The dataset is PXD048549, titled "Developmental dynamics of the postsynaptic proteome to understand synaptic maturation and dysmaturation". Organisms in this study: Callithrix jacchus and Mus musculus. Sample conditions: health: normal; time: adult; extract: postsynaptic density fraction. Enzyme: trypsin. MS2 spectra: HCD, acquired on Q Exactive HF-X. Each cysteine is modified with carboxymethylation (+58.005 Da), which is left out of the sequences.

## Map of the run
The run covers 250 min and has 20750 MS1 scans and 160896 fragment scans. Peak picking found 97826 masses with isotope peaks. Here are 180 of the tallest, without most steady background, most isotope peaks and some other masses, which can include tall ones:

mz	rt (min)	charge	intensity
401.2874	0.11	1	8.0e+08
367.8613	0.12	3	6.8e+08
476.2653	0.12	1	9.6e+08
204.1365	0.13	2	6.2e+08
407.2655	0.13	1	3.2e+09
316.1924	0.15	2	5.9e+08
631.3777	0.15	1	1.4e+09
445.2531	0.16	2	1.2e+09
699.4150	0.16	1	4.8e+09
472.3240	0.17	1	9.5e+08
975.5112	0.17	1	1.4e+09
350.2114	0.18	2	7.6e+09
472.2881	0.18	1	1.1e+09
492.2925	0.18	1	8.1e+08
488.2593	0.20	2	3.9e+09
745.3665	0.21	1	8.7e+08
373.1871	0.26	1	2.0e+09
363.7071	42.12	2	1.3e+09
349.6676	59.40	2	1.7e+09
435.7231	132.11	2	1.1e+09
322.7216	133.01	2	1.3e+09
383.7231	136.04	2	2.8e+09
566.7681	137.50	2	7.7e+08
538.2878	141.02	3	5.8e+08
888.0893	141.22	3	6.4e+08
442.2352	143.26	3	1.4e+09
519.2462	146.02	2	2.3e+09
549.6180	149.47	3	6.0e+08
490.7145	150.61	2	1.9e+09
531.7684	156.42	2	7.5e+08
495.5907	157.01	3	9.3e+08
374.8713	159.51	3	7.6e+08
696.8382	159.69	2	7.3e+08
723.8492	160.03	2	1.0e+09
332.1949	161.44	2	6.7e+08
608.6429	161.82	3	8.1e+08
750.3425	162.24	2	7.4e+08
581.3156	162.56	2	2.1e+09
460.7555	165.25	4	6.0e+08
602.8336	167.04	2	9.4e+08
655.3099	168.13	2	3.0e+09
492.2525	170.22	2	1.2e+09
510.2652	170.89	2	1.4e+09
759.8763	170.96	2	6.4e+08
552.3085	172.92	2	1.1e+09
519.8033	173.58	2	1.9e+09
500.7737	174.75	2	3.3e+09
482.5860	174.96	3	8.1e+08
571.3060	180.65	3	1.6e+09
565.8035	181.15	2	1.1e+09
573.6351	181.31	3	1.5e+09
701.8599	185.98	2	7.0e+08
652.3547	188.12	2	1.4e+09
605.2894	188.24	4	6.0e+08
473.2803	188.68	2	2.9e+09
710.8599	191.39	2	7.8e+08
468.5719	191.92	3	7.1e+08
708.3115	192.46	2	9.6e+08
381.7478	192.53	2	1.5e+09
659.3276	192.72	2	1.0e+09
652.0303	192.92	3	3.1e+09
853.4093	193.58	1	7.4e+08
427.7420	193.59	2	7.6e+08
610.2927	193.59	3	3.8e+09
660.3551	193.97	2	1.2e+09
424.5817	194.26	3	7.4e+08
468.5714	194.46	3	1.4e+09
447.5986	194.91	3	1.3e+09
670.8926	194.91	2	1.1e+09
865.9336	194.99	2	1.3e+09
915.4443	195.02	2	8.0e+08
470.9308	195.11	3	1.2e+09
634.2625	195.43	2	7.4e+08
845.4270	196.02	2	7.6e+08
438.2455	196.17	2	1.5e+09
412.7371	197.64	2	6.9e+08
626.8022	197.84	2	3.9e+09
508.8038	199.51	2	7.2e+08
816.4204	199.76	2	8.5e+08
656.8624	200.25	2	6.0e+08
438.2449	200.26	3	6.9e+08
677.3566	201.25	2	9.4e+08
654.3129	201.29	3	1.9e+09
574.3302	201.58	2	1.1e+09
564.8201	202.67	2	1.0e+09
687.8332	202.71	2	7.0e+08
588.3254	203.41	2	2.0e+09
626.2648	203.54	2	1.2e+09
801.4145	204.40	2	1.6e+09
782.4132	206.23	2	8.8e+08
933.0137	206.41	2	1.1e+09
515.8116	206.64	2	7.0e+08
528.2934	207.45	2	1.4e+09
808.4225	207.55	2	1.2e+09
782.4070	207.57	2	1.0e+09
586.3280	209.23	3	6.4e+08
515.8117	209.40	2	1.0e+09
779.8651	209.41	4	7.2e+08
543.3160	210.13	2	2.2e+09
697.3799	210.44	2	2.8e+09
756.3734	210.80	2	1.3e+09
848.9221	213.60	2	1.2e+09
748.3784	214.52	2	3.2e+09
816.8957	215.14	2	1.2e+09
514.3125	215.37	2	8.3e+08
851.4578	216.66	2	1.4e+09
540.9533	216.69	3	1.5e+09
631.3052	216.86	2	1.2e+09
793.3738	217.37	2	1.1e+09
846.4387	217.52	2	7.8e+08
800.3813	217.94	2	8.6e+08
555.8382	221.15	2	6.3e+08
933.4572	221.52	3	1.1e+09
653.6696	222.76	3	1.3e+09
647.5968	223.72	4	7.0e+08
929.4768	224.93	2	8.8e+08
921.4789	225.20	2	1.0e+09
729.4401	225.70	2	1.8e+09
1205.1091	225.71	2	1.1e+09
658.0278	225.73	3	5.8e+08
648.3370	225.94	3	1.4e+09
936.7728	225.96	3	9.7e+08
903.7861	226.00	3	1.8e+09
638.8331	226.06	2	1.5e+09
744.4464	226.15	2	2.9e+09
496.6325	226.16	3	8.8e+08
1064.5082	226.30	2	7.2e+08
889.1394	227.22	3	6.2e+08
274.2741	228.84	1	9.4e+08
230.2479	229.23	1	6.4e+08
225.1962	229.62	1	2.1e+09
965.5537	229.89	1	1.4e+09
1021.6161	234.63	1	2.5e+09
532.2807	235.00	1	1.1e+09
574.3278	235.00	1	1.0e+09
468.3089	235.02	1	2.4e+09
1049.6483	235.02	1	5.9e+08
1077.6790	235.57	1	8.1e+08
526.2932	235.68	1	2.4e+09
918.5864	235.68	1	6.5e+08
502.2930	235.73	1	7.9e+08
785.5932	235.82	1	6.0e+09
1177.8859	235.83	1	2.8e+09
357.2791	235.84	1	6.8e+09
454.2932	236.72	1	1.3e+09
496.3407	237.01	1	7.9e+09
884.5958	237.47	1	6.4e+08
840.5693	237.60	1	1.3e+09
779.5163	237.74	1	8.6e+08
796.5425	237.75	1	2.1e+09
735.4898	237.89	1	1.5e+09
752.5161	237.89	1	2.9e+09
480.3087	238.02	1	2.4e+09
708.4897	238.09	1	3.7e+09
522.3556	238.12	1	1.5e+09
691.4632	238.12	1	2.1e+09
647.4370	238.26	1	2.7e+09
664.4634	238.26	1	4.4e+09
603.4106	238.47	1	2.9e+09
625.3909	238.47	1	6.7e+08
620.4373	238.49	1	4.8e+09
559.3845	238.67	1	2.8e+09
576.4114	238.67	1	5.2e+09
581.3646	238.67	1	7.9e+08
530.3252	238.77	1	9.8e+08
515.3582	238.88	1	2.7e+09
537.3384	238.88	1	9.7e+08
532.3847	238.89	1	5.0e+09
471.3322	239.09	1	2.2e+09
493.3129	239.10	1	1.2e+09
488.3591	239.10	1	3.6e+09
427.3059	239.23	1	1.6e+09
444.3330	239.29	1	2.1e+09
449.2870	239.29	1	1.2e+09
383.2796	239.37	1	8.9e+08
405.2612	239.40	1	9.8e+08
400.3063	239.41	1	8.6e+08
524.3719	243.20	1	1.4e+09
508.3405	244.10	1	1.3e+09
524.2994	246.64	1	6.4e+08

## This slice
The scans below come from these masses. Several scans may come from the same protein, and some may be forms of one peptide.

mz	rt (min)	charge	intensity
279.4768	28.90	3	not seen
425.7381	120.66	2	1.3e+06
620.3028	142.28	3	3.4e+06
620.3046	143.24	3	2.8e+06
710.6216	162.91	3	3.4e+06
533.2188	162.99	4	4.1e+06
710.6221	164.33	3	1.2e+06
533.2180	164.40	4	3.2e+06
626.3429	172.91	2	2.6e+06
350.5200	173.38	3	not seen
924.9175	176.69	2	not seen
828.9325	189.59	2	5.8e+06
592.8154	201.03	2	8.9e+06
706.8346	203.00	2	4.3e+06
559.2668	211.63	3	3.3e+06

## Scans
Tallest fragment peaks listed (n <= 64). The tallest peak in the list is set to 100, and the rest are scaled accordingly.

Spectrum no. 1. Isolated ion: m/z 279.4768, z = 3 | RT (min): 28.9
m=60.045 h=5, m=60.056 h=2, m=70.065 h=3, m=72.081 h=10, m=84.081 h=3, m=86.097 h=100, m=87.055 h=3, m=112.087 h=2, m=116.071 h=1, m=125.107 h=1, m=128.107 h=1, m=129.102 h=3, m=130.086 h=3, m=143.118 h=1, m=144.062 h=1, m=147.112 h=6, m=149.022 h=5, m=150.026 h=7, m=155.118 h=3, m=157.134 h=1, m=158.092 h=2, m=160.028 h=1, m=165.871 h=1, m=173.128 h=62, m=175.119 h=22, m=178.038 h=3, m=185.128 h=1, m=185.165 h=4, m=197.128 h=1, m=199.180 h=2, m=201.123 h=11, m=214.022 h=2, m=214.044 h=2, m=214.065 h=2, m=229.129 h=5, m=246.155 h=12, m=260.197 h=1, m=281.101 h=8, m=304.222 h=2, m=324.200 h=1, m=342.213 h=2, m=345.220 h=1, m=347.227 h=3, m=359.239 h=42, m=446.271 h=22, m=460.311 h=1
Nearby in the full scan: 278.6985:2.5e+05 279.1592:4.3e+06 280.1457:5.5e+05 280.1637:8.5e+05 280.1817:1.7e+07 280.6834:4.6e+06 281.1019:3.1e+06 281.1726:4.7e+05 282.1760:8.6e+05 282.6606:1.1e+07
Top hit: no confident match

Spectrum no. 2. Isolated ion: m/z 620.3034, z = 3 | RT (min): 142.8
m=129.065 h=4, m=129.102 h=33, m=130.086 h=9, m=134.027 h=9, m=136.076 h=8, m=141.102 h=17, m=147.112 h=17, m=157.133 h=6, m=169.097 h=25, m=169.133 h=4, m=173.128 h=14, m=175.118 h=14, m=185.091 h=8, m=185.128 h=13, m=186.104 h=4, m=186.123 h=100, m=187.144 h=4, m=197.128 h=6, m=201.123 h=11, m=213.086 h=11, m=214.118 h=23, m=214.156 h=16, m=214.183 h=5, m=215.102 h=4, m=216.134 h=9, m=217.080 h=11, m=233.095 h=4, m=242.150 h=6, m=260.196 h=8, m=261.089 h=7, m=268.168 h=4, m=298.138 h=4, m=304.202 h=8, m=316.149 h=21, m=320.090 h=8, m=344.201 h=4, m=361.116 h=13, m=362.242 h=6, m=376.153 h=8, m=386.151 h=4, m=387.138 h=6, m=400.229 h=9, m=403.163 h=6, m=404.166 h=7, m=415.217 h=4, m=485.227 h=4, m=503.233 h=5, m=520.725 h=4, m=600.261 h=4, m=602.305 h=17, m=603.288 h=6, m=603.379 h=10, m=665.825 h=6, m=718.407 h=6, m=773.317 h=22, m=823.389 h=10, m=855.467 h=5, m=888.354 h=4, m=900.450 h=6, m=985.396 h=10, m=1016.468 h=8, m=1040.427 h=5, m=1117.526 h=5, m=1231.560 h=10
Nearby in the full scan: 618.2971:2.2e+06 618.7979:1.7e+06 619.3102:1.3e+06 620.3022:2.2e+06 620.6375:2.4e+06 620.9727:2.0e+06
Top hit: NVTDVVNTCHDAGISKK 99%
From: RNA-splicing ligase RtcB homolog (RTCB, F7I1S7)
Assignments: 186.123 a2, 129.102 y1-H2O, 214.118 b2, 316.149 int(VTD), 147.112 y1, 823.389 y15++, 1231.560 y11, 603.379 y6, 130.086 y1-NH3, 1016.468 y9, 242.150 int(AGI), 665.825 y12++, 362.242 y3, 718.407 y7, 855.467 y8, 1117.526 y10, 298.138 b3-NH3, 415.217 int(VTDV)

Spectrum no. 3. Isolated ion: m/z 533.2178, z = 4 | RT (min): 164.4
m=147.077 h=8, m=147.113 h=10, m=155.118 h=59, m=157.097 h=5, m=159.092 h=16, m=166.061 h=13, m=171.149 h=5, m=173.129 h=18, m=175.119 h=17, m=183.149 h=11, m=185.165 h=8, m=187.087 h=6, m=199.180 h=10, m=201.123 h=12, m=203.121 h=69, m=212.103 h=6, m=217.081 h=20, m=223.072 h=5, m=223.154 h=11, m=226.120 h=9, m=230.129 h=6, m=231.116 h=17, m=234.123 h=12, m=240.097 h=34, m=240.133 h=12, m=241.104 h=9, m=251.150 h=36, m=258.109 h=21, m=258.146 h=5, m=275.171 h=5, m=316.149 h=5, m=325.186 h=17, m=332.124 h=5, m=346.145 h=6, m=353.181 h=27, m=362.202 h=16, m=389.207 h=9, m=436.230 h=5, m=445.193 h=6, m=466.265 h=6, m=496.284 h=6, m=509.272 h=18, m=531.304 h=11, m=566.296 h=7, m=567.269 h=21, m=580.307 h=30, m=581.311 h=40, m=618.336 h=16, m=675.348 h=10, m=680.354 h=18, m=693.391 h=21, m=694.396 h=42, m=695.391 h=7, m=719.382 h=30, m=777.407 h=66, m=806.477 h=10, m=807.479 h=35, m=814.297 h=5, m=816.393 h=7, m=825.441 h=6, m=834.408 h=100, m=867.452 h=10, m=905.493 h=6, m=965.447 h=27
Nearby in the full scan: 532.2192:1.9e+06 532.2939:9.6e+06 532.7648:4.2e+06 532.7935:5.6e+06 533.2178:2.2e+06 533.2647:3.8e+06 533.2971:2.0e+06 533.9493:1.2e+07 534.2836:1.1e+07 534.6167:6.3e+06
Top hit: EGYAWAEDKEHCEEYGR 60%
From: RNA-splicing ligase RtcB homolog (RTCB, F7I1S7), if the peptide is right
Assignments: 175.119 y1, 159.092 immonium W, 332.124 b3-H2O, 814.297 y6
Probable co-eluting peptide: EQILAFSQK (2+), giving 147.113 y1, 258.109 b2, 275.171 y2, 362.202 y3, 509.272 y4, 580.307 y5, 693.391 y6, 806.477 y7

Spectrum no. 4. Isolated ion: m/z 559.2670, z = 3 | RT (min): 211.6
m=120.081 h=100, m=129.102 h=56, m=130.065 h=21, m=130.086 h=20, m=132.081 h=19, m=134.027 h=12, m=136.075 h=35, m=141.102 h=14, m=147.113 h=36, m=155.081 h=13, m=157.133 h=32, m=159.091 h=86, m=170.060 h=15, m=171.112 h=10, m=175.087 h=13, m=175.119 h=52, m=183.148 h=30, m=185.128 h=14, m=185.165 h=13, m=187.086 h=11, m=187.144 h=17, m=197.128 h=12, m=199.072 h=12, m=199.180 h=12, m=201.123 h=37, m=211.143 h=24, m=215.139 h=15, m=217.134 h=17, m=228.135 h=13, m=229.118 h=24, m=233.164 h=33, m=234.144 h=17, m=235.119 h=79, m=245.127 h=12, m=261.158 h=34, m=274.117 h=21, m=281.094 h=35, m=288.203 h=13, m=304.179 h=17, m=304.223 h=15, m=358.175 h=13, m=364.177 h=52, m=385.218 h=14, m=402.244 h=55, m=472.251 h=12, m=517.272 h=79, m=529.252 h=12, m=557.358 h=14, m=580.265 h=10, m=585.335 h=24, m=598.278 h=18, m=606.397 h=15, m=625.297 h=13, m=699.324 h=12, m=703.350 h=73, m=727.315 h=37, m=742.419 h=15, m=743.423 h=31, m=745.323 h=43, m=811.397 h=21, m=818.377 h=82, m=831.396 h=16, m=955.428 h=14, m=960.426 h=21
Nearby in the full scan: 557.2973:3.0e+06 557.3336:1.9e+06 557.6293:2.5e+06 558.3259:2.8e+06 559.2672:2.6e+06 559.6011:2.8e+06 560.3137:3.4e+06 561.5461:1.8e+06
Top hit: HPFFSEIDWDNIR 99%
From: Serine/threonine-protein kinase MRCK alpha (CDC42BPA, F7G3D2)
Assignments: 120.081 immonium F, 159.091 immonium W, 818.377 y6, 235.119 b2, 517.272 y4, 703.350 y5, 402.244 y3, 364.177 b3-H2O, 175.119 y1, 745.323 b6, 201.123 int(ID-CO), 727.315 b6-H2O, 229.118 int(ID), 598.278 b5-H2O, 217.134 int(PF-CO), 385.218 y3-NH3, 955.428 b8-H2O, 288.203 y2, 228.135 int(NI), 245.127 int(PF), 529.252 b4, 580.265 b9++

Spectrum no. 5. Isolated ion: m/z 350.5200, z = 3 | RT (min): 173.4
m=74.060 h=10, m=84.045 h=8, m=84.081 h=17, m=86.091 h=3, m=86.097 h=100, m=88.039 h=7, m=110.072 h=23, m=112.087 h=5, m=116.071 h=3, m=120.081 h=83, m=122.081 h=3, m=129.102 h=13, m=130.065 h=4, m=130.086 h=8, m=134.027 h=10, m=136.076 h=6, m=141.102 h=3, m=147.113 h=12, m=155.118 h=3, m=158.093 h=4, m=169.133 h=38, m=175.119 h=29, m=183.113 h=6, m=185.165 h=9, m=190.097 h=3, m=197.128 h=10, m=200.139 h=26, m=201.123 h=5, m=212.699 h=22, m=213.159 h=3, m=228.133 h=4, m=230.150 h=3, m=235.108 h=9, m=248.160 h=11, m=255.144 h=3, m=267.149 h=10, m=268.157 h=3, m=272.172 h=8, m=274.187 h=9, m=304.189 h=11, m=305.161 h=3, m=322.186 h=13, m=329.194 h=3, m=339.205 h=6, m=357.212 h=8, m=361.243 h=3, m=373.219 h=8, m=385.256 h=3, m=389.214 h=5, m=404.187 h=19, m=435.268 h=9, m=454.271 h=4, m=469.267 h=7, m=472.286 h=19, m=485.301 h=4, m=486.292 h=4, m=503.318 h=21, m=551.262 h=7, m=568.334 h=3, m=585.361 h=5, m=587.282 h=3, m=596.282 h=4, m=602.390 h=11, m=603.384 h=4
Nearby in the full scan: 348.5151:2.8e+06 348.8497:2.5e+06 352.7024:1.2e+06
Top hit: KDIPCIFR 98%
From: Serine/threonine-protein kinase MRCK alpha (CDC42BPA, F7G3D2)
Assignments: 86.097 immonium L/I, 120.081 immonium F, 175.119 y1, 84.081 immonium K-NH3, 322.186 y2, 435.268 y3, 357.212 b3, 88.039 immonium D, 339.205 b3-H2O, 112.087 immonium R-NH3, 158.093 y1-NH3, 596.282 y4, 454.271 b4, 305.161 y2-NH3

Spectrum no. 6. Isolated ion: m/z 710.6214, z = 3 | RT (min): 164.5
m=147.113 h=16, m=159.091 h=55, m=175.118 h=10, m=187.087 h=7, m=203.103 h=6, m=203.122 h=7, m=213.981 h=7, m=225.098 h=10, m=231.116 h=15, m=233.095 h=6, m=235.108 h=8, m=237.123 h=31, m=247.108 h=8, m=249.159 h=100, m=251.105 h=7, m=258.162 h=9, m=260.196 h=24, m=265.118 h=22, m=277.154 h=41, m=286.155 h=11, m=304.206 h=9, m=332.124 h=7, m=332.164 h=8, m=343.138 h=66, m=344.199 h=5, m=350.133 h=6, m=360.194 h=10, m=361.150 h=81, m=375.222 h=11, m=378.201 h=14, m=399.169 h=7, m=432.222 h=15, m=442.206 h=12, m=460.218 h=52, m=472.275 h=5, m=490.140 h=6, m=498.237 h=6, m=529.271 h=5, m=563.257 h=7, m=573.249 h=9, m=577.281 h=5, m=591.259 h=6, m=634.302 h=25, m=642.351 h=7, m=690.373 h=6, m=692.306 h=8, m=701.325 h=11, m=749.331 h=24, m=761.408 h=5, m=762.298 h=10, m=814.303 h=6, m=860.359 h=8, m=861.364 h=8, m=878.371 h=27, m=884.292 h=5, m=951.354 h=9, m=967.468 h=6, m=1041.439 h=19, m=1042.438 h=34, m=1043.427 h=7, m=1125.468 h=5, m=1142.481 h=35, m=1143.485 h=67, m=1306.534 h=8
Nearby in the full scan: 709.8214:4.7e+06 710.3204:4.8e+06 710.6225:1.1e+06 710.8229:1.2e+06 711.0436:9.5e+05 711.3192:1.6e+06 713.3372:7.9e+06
Top hit: EGYAWAEDKEHCEEYGR 90%
From: RNA-splicing ligase RtcB homolog (RTCB, F7I1S7)
Assignments: 159.091 immonium W, 762.298 y12++, 175.118 y1, 951.354 y7, 332.124 b3-H2O, 350.133 b3, 814.303 y6

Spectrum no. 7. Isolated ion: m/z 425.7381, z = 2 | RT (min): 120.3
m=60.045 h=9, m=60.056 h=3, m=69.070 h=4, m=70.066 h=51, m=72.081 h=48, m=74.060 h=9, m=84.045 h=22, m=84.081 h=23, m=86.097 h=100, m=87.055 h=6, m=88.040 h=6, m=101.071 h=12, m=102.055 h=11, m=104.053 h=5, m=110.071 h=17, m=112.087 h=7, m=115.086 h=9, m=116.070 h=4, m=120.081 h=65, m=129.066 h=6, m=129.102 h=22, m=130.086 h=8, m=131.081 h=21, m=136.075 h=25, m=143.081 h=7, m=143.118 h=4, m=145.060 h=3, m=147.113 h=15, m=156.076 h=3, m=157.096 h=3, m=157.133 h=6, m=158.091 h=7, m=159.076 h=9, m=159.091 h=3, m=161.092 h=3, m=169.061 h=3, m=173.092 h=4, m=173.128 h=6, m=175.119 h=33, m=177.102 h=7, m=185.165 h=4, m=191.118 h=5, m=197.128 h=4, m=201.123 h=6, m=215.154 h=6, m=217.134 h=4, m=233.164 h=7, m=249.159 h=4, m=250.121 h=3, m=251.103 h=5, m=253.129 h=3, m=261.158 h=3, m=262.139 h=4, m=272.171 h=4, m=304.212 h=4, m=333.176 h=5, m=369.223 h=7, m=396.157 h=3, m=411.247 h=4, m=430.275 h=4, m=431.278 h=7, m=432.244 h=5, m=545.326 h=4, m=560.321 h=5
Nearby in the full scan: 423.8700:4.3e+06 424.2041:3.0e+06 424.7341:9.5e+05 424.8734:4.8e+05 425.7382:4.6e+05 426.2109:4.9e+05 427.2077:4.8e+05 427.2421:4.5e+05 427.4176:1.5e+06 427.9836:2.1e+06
Top hit: SAFLVADK 90%
From: Endoplasmin (Hsp90b1, P08113, Mus musculus)
Assignments: 86.097 immonium L/I, 120.081 immonium F, 72.081 immonium V, 84.081 immonium K-NH3, 129.102 y1-H2O, 131.081 a2, 147.113 y1, 60.045 a1, 159.076 b2, 130.086 y1-NH3, 233.164 int(FL-CO), 88.040 immonium D, 432.244 y4, 333.176 y3, 262.139 y2, 545.326 y5, 261.158 int(FL)

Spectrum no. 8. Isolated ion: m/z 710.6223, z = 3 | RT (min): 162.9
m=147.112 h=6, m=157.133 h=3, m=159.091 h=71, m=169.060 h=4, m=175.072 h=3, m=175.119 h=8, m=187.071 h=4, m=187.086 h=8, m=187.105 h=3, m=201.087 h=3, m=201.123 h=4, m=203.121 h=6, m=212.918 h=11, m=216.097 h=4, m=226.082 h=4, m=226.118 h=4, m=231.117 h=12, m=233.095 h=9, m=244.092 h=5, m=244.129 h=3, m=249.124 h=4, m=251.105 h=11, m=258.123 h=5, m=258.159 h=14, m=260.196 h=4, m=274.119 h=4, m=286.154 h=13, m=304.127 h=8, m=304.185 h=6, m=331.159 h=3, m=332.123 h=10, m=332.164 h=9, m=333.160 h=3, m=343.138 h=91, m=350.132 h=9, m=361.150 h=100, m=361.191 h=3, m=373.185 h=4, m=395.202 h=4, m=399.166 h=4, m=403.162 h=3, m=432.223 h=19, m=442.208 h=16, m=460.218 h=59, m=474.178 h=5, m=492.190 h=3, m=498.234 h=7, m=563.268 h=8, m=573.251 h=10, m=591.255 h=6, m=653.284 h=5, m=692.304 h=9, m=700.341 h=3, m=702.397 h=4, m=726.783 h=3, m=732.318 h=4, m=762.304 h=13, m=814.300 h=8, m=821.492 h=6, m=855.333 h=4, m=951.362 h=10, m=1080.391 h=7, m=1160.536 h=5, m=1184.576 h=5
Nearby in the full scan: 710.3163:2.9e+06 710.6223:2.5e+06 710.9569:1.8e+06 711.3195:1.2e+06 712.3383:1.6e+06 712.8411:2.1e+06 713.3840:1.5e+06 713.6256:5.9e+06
Same precursor as scan 6, but 2 min earlier. The peaks in common include scan 6's b3, y1, y6, y7 and y12++.
Top hit: EGYAWAEDKEHCEEYGR 99%
From: RNA-splicing ligase RtcB homolog (RTCB, F7I1S7)
Assignments: 159.091 immonium W, 762.304 y12++, 951.362 y7, 332.123 b3-H2O, 350.132 b3, 175.119 y1, 814.300 y6, 1080.391 y8, 653.284 y5, 187.071 b2, 169.060 b2-H2O, 855.333 y13++, 395.202 y3, 403.162 b4-H2O, 726.783 y11++

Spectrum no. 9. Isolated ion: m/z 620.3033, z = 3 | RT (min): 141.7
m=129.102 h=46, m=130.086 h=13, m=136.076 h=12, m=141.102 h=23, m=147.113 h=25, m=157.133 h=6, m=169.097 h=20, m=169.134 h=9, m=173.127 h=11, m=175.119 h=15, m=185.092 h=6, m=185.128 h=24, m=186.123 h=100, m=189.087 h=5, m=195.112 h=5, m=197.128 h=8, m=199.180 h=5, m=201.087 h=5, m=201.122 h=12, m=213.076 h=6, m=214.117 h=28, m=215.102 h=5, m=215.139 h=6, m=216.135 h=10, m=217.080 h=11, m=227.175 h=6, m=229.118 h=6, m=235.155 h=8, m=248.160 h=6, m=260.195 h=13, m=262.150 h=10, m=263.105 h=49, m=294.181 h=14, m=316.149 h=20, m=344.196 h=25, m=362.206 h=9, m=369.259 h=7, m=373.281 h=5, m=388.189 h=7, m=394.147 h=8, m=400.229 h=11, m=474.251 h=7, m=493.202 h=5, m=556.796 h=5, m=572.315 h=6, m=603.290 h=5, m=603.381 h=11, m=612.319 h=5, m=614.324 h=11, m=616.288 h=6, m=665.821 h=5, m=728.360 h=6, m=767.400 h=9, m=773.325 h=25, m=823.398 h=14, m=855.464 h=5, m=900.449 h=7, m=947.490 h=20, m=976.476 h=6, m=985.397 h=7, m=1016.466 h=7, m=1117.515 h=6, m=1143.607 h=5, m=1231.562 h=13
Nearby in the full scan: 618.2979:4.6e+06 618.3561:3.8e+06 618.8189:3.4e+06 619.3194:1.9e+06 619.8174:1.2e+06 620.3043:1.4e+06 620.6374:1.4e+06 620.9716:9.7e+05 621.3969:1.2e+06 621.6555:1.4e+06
Same precursor as scan 2. The peaks in common include that scan's y1, y6, y8, y9, y10, y11, y12++ and y15++.
Top hit: NVTDVVNTCHDAGISKK 99%
From: RNA-splicing ligase RtcB homolog (RTCB, F7I1S7)
Assignments: 186.123 a2, 129.102 y1-H2O, 214.117 b2, 147.113 y1, 316.149 int(VTD), 823.398 y15++, 130.086 y1-NH3, 1231.562 y11, 603.381 y6, 1016.466 y9, 1117.515 y10, 616.288 y11++, 665.821 y12++, 855.464 y8

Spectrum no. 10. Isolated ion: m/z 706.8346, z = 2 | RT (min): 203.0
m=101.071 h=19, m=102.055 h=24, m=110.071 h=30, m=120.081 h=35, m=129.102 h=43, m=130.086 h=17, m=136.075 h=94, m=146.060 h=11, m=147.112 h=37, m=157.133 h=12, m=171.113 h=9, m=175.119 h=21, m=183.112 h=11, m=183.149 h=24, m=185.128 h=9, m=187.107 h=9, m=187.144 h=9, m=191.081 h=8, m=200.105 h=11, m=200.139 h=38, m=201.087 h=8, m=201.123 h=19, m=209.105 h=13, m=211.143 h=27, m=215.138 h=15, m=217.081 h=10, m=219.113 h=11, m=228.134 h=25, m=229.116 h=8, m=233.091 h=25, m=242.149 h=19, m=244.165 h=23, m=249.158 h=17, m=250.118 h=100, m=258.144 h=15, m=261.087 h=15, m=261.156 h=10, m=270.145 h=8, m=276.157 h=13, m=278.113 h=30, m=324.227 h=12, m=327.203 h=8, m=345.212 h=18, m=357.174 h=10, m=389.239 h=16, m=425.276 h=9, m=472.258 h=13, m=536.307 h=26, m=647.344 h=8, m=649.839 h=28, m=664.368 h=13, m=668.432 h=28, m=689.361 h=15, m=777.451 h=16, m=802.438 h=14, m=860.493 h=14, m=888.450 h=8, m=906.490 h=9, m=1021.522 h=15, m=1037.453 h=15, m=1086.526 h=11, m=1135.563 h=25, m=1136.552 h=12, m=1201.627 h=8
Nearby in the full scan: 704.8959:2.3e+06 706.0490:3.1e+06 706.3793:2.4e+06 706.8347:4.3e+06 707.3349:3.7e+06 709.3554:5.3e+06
Top hit: NYNDELQFLEK 90%
From: RNA-splicing ligase RtcB homolog (RTCB, F7I1S7)
Assignments: 250.118 a2, 136.075 immonium Y, 129.102 y1-H2O, 147.112 y1, 120.081 immonium F, 278.113 b2, 536.307 y4, 1135.563 y9, 102.055 immonium E, 101.071 immonium Q, 130.086 y1-NH3, 389.239 y3, 777.451 y6, 1021.522 y8, 258.144 y2-H2O, 261.087 b2-NH3, 664.368 y5, 276.157 y2, 906.490 y7, 647.344 y5-NH3

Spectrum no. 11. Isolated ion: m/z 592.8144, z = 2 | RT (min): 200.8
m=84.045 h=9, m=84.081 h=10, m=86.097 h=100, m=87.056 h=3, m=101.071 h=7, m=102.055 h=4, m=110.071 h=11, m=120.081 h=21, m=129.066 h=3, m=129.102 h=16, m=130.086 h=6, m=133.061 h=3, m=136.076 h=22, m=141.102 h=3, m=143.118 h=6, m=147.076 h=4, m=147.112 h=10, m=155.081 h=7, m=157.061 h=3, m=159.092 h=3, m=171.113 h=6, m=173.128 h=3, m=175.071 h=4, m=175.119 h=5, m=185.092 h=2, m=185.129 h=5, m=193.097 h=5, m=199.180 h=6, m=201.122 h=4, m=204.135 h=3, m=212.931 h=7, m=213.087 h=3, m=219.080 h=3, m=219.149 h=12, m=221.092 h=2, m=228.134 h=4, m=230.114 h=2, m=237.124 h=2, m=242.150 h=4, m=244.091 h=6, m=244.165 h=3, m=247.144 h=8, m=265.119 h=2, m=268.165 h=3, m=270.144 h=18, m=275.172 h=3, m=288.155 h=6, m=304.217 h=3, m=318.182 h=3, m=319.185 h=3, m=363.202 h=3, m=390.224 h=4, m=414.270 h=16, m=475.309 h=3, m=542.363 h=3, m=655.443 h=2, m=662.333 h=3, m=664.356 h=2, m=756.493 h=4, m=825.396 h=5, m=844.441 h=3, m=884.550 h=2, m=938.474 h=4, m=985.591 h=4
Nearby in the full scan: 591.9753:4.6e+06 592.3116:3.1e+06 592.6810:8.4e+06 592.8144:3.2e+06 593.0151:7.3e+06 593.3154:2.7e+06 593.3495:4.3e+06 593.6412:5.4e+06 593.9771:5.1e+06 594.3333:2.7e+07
Top hit: VFLYDITEGK 99%
From: Serine/threonine-protein kinase MRCK alpha (CDC42BPA, F7G3D2)
Assignments: 86.097 immonium L/I, 136.076 immonium Y, 120.081 immonium F, 129.102 y1-H2O, 219.149 a2, 84.081 immonium K-NH3, 147.112 y1, 84.045 immonium E-H2O, 247.144 b2, 130.086 y1-NH3, 825.396 y7, 102.055 immonium E, 938.474 y8, 662.333 y6, 204.135 y2

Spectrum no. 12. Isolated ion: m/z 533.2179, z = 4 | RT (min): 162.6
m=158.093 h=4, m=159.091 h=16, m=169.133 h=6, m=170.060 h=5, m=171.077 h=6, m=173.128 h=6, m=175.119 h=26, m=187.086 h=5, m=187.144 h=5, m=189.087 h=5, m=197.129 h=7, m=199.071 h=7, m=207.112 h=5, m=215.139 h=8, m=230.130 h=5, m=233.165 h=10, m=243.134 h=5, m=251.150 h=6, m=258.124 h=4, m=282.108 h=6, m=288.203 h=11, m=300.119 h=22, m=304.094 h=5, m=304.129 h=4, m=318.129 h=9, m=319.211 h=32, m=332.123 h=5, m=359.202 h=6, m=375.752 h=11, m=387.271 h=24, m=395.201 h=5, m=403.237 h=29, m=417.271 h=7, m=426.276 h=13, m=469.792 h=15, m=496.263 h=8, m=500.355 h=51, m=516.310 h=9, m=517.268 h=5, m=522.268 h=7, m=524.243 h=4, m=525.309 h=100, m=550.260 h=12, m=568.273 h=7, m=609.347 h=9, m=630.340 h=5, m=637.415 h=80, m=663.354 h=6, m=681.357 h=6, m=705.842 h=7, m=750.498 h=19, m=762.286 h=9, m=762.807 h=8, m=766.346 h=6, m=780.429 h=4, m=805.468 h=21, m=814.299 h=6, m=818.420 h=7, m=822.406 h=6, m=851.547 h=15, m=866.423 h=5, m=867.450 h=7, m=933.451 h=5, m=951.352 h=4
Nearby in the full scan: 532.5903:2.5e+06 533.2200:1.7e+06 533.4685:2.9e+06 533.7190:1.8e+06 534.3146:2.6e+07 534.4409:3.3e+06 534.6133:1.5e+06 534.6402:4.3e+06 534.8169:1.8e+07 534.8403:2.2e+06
The same neutral mass as scan 6, in a different charge state, but 2 min earlier. Recurring here: that scan's y1, y6 and y7.
Top hit: EGYAWAEDKEHCEEYGR 90%
From: RNA-splicing ligase RtcB homolog (RTCB, F7I1S7)
Assignments: 175.119 y1, 159.091 immonium W, 814.299 y6, 332.123 b3-H2O, 395.201 y3, 951.352 y7, 158.093 y1-NH3, 524.243 y4

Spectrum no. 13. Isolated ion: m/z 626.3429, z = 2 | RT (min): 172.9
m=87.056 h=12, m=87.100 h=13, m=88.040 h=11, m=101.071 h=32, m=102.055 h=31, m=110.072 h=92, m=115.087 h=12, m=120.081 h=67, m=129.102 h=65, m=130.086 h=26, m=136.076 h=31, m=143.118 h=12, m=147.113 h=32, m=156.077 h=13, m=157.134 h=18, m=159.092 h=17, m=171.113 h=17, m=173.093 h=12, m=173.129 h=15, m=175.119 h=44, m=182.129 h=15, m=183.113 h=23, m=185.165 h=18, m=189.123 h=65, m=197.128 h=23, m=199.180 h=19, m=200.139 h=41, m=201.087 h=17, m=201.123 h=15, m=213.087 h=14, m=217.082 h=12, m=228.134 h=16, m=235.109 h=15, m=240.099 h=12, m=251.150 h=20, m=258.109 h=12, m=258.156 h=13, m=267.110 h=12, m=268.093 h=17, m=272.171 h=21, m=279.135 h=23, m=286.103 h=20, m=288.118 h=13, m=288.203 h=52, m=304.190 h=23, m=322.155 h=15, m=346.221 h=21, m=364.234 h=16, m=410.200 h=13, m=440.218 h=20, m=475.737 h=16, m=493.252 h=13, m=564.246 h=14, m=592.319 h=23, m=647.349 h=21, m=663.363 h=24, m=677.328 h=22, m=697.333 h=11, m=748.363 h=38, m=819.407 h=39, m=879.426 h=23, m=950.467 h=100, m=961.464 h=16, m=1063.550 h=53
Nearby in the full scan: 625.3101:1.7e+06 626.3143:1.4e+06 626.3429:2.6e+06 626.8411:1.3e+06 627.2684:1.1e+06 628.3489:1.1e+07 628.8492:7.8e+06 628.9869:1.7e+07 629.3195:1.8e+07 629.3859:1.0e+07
Top hit: GLGHQVATDALVA 90%
From: RNA-splicing ligase RtcB homolog (RTCB, F7I1S7)
Assignments: 950.467 b10, 110.072 immonium H, 189.123 y2, 1063.550 b11, 200.139 a3, 101.071 immonium Q, 879.426 b9, 592.319 b6, 440.218 b9++, 171.113 b2, 475.737 b10++, 228.134 b3, 288.118 int(ATD), 493.252 b5, 143.118 a2, 88.040 immonium D

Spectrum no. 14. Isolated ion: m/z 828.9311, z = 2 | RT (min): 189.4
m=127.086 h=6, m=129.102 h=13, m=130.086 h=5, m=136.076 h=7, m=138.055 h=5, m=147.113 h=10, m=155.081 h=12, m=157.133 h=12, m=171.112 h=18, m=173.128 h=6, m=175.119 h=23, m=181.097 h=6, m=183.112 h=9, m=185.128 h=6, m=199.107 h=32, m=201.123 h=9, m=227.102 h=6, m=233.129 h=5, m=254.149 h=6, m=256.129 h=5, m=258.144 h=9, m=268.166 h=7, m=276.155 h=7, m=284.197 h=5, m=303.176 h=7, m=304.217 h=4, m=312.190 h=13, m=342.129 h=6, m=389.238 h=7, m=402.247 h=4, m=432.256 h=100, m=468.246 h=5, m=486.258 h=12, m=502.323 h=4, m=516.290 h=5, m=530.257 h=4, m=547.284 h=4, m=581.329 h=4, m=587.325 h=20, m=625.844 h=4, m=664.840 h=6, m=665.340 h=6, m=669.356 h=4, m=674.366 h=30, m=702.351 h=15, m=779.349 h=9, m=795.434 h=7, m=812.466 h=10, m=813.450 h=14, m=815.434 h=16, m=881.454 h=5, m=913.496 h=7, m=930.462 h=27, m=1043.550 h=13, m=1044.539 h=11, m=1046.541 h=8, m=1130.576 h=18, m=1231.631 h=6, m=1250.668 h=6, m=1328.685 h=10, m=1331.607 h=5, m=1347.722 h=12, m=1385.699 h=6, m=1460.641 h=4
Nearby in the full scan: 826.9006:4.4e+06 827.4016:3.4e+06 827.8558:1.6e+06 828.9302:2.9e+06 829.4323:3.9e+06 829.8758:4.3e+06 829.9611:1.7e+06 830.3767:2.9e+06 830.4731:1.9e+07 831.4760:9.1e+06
Top hit: VTAGPTSLDLDANVQR 99%
From: Serine/threonine-protein kinase MRCK alpha (CDC42BPA, F7G3D2)
Assignments: 930.462 y8, 175.119 y1, 587.325 y5, 1130.576 y10, 815.434 y7, 702.351 y6, 1043.550 y9, 1328.685 y12, 183.112 b2-H2O, 201.123 b2, 303.176 y2, 254.149 b3-H2O, 173.128 a2, 665.340 y12++ iso1, 1385.699 y13, 664.840 y12++, 1231.631 y11, 516.290 y4, 256.129 int(GPT), 402.247 y3
Probable co-eluting peptide: TPEDGDYSYEIIEK (2+), giving 147.113 y1, 199.107 b2, 276.155 y2, 389.238 y3, 502.323 y4, 881.454 y7, 1460.641 y12

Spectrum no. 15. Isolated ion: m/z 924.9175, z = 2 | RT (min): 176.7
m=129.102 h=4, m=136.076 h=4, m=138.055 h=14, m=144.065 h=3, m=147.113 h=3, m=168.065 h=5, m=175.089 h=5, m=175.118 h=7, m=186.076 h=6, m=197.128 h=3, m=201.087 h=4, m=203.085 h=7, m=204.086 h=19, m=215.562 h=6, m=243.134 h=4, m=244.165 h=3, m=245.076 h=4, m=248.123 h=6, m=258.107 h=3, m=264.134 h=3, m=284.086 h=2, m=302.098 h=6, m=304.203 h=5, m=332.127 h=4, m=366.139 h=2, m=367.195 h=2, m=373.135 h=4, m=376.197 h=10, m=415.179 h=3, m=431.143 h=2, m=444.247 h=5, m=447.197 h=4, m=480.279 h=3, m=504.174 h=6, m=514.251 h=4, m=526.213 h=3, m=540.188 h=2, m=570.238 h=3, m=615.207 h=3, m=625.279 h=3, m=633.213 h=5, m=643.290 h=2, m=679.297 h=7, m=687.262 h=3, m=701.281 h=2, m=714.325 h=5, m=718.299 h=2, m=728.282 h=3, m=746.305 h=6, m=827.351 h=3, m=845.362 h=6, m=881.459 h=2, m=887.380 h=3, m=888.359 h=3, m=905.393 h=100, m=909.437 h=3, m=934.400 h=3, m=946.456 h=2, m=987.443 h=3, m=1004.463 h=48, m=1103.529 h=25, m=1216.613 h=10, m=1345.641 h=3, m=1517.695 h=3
Top hit: MAEGDELVVPETSDNSR 99%
From: Serine/threonine-protein kinase MRCK alpha (CDC42BPA, F7G3D2)
Assignments: 905.393 y8, 1004.463 y9, 1103.529 y10, 376.197 y3, 1216.613 y11, 175.118 y1, 679.297 y6, 203.085 b2, 504.174 b5, 845.362 b8, 302.098 int(EGD), 746.305 b7, 175.089 a2, 633.213 b6, 373.135 int(AEGD), 332.127 b3, 243.134 int(EL), 245.076 int(DE), 201.087 int(AE), 888.359 y8-NH3, 1517.695 y14, 827.351 b8-H2O, 615.207 b6-H2O, 1345.641 y12, 728.282 b7-H2O, 887.380 y8-H2O, 197.128 int(VP), 415.179 int(GDEL), 987.443 y9-NH3, 258.107 int(AEG), 284.086 int(EGD-H2O), 431.143 int(EGDE)

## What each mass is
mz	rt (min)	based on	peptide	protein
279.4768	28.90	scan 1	unknown	-
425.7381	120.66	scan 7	SAFLVADK	Hsp90b1
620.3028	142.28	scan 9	NVTDVVNTCHDAGISKK	RTCB
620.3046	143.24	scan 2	NVTDVVNTCHDAGISKK	RTCB
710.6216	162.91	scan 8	EGYAWAEDKEHCEEYGR	RTCB
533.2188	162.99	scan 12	EGYAWAEDKEHCEEYGR	RTCB
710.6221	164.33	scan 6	EGYAWAEDKEHCEEYGR	RTCB
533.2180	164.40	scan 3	EGYAWAEDKEHCEEYGR (uncertain)	RTCB, if the peptide is right
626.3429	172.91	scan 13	GLGHQVATDALVA	RTCB
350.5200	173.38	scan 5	KDIPCIFR	CDC42BPA
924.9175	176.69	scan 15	MAEGDELVVPETSDNSR	CDC42BPA
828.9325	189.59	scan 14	VTAGPTSLDLDANVQR	CDC42BPA
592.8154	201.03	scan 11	VFLYDITEGK	CDC42BPA
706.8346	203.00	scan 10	NYNDELQFLEK	RTCB
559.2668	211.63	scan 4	HPFFSEIDWDNIR	CDC42BPA

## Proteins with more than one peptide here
- Scans 2, 6, 8, 9, 10, 12 and 13: 4 peptides of RNA-splicing ligase RtcB homolog (RTCB, F7I1S7). These scans cover residues 4-14, 182-198, 264-276 and 477-493 of its 505 residues. Scan 3 may belong here too.
- Scans 4, 5, 11, 14 and 15: 5 peptides of Serine/threonine-protein kinase MRCK alpha (CDC42BPA, F7G3D2). These scans cover residues 340-352, 418-433, 1113-1122, 1157-1164 and 1515-1531 of its 1732 residues.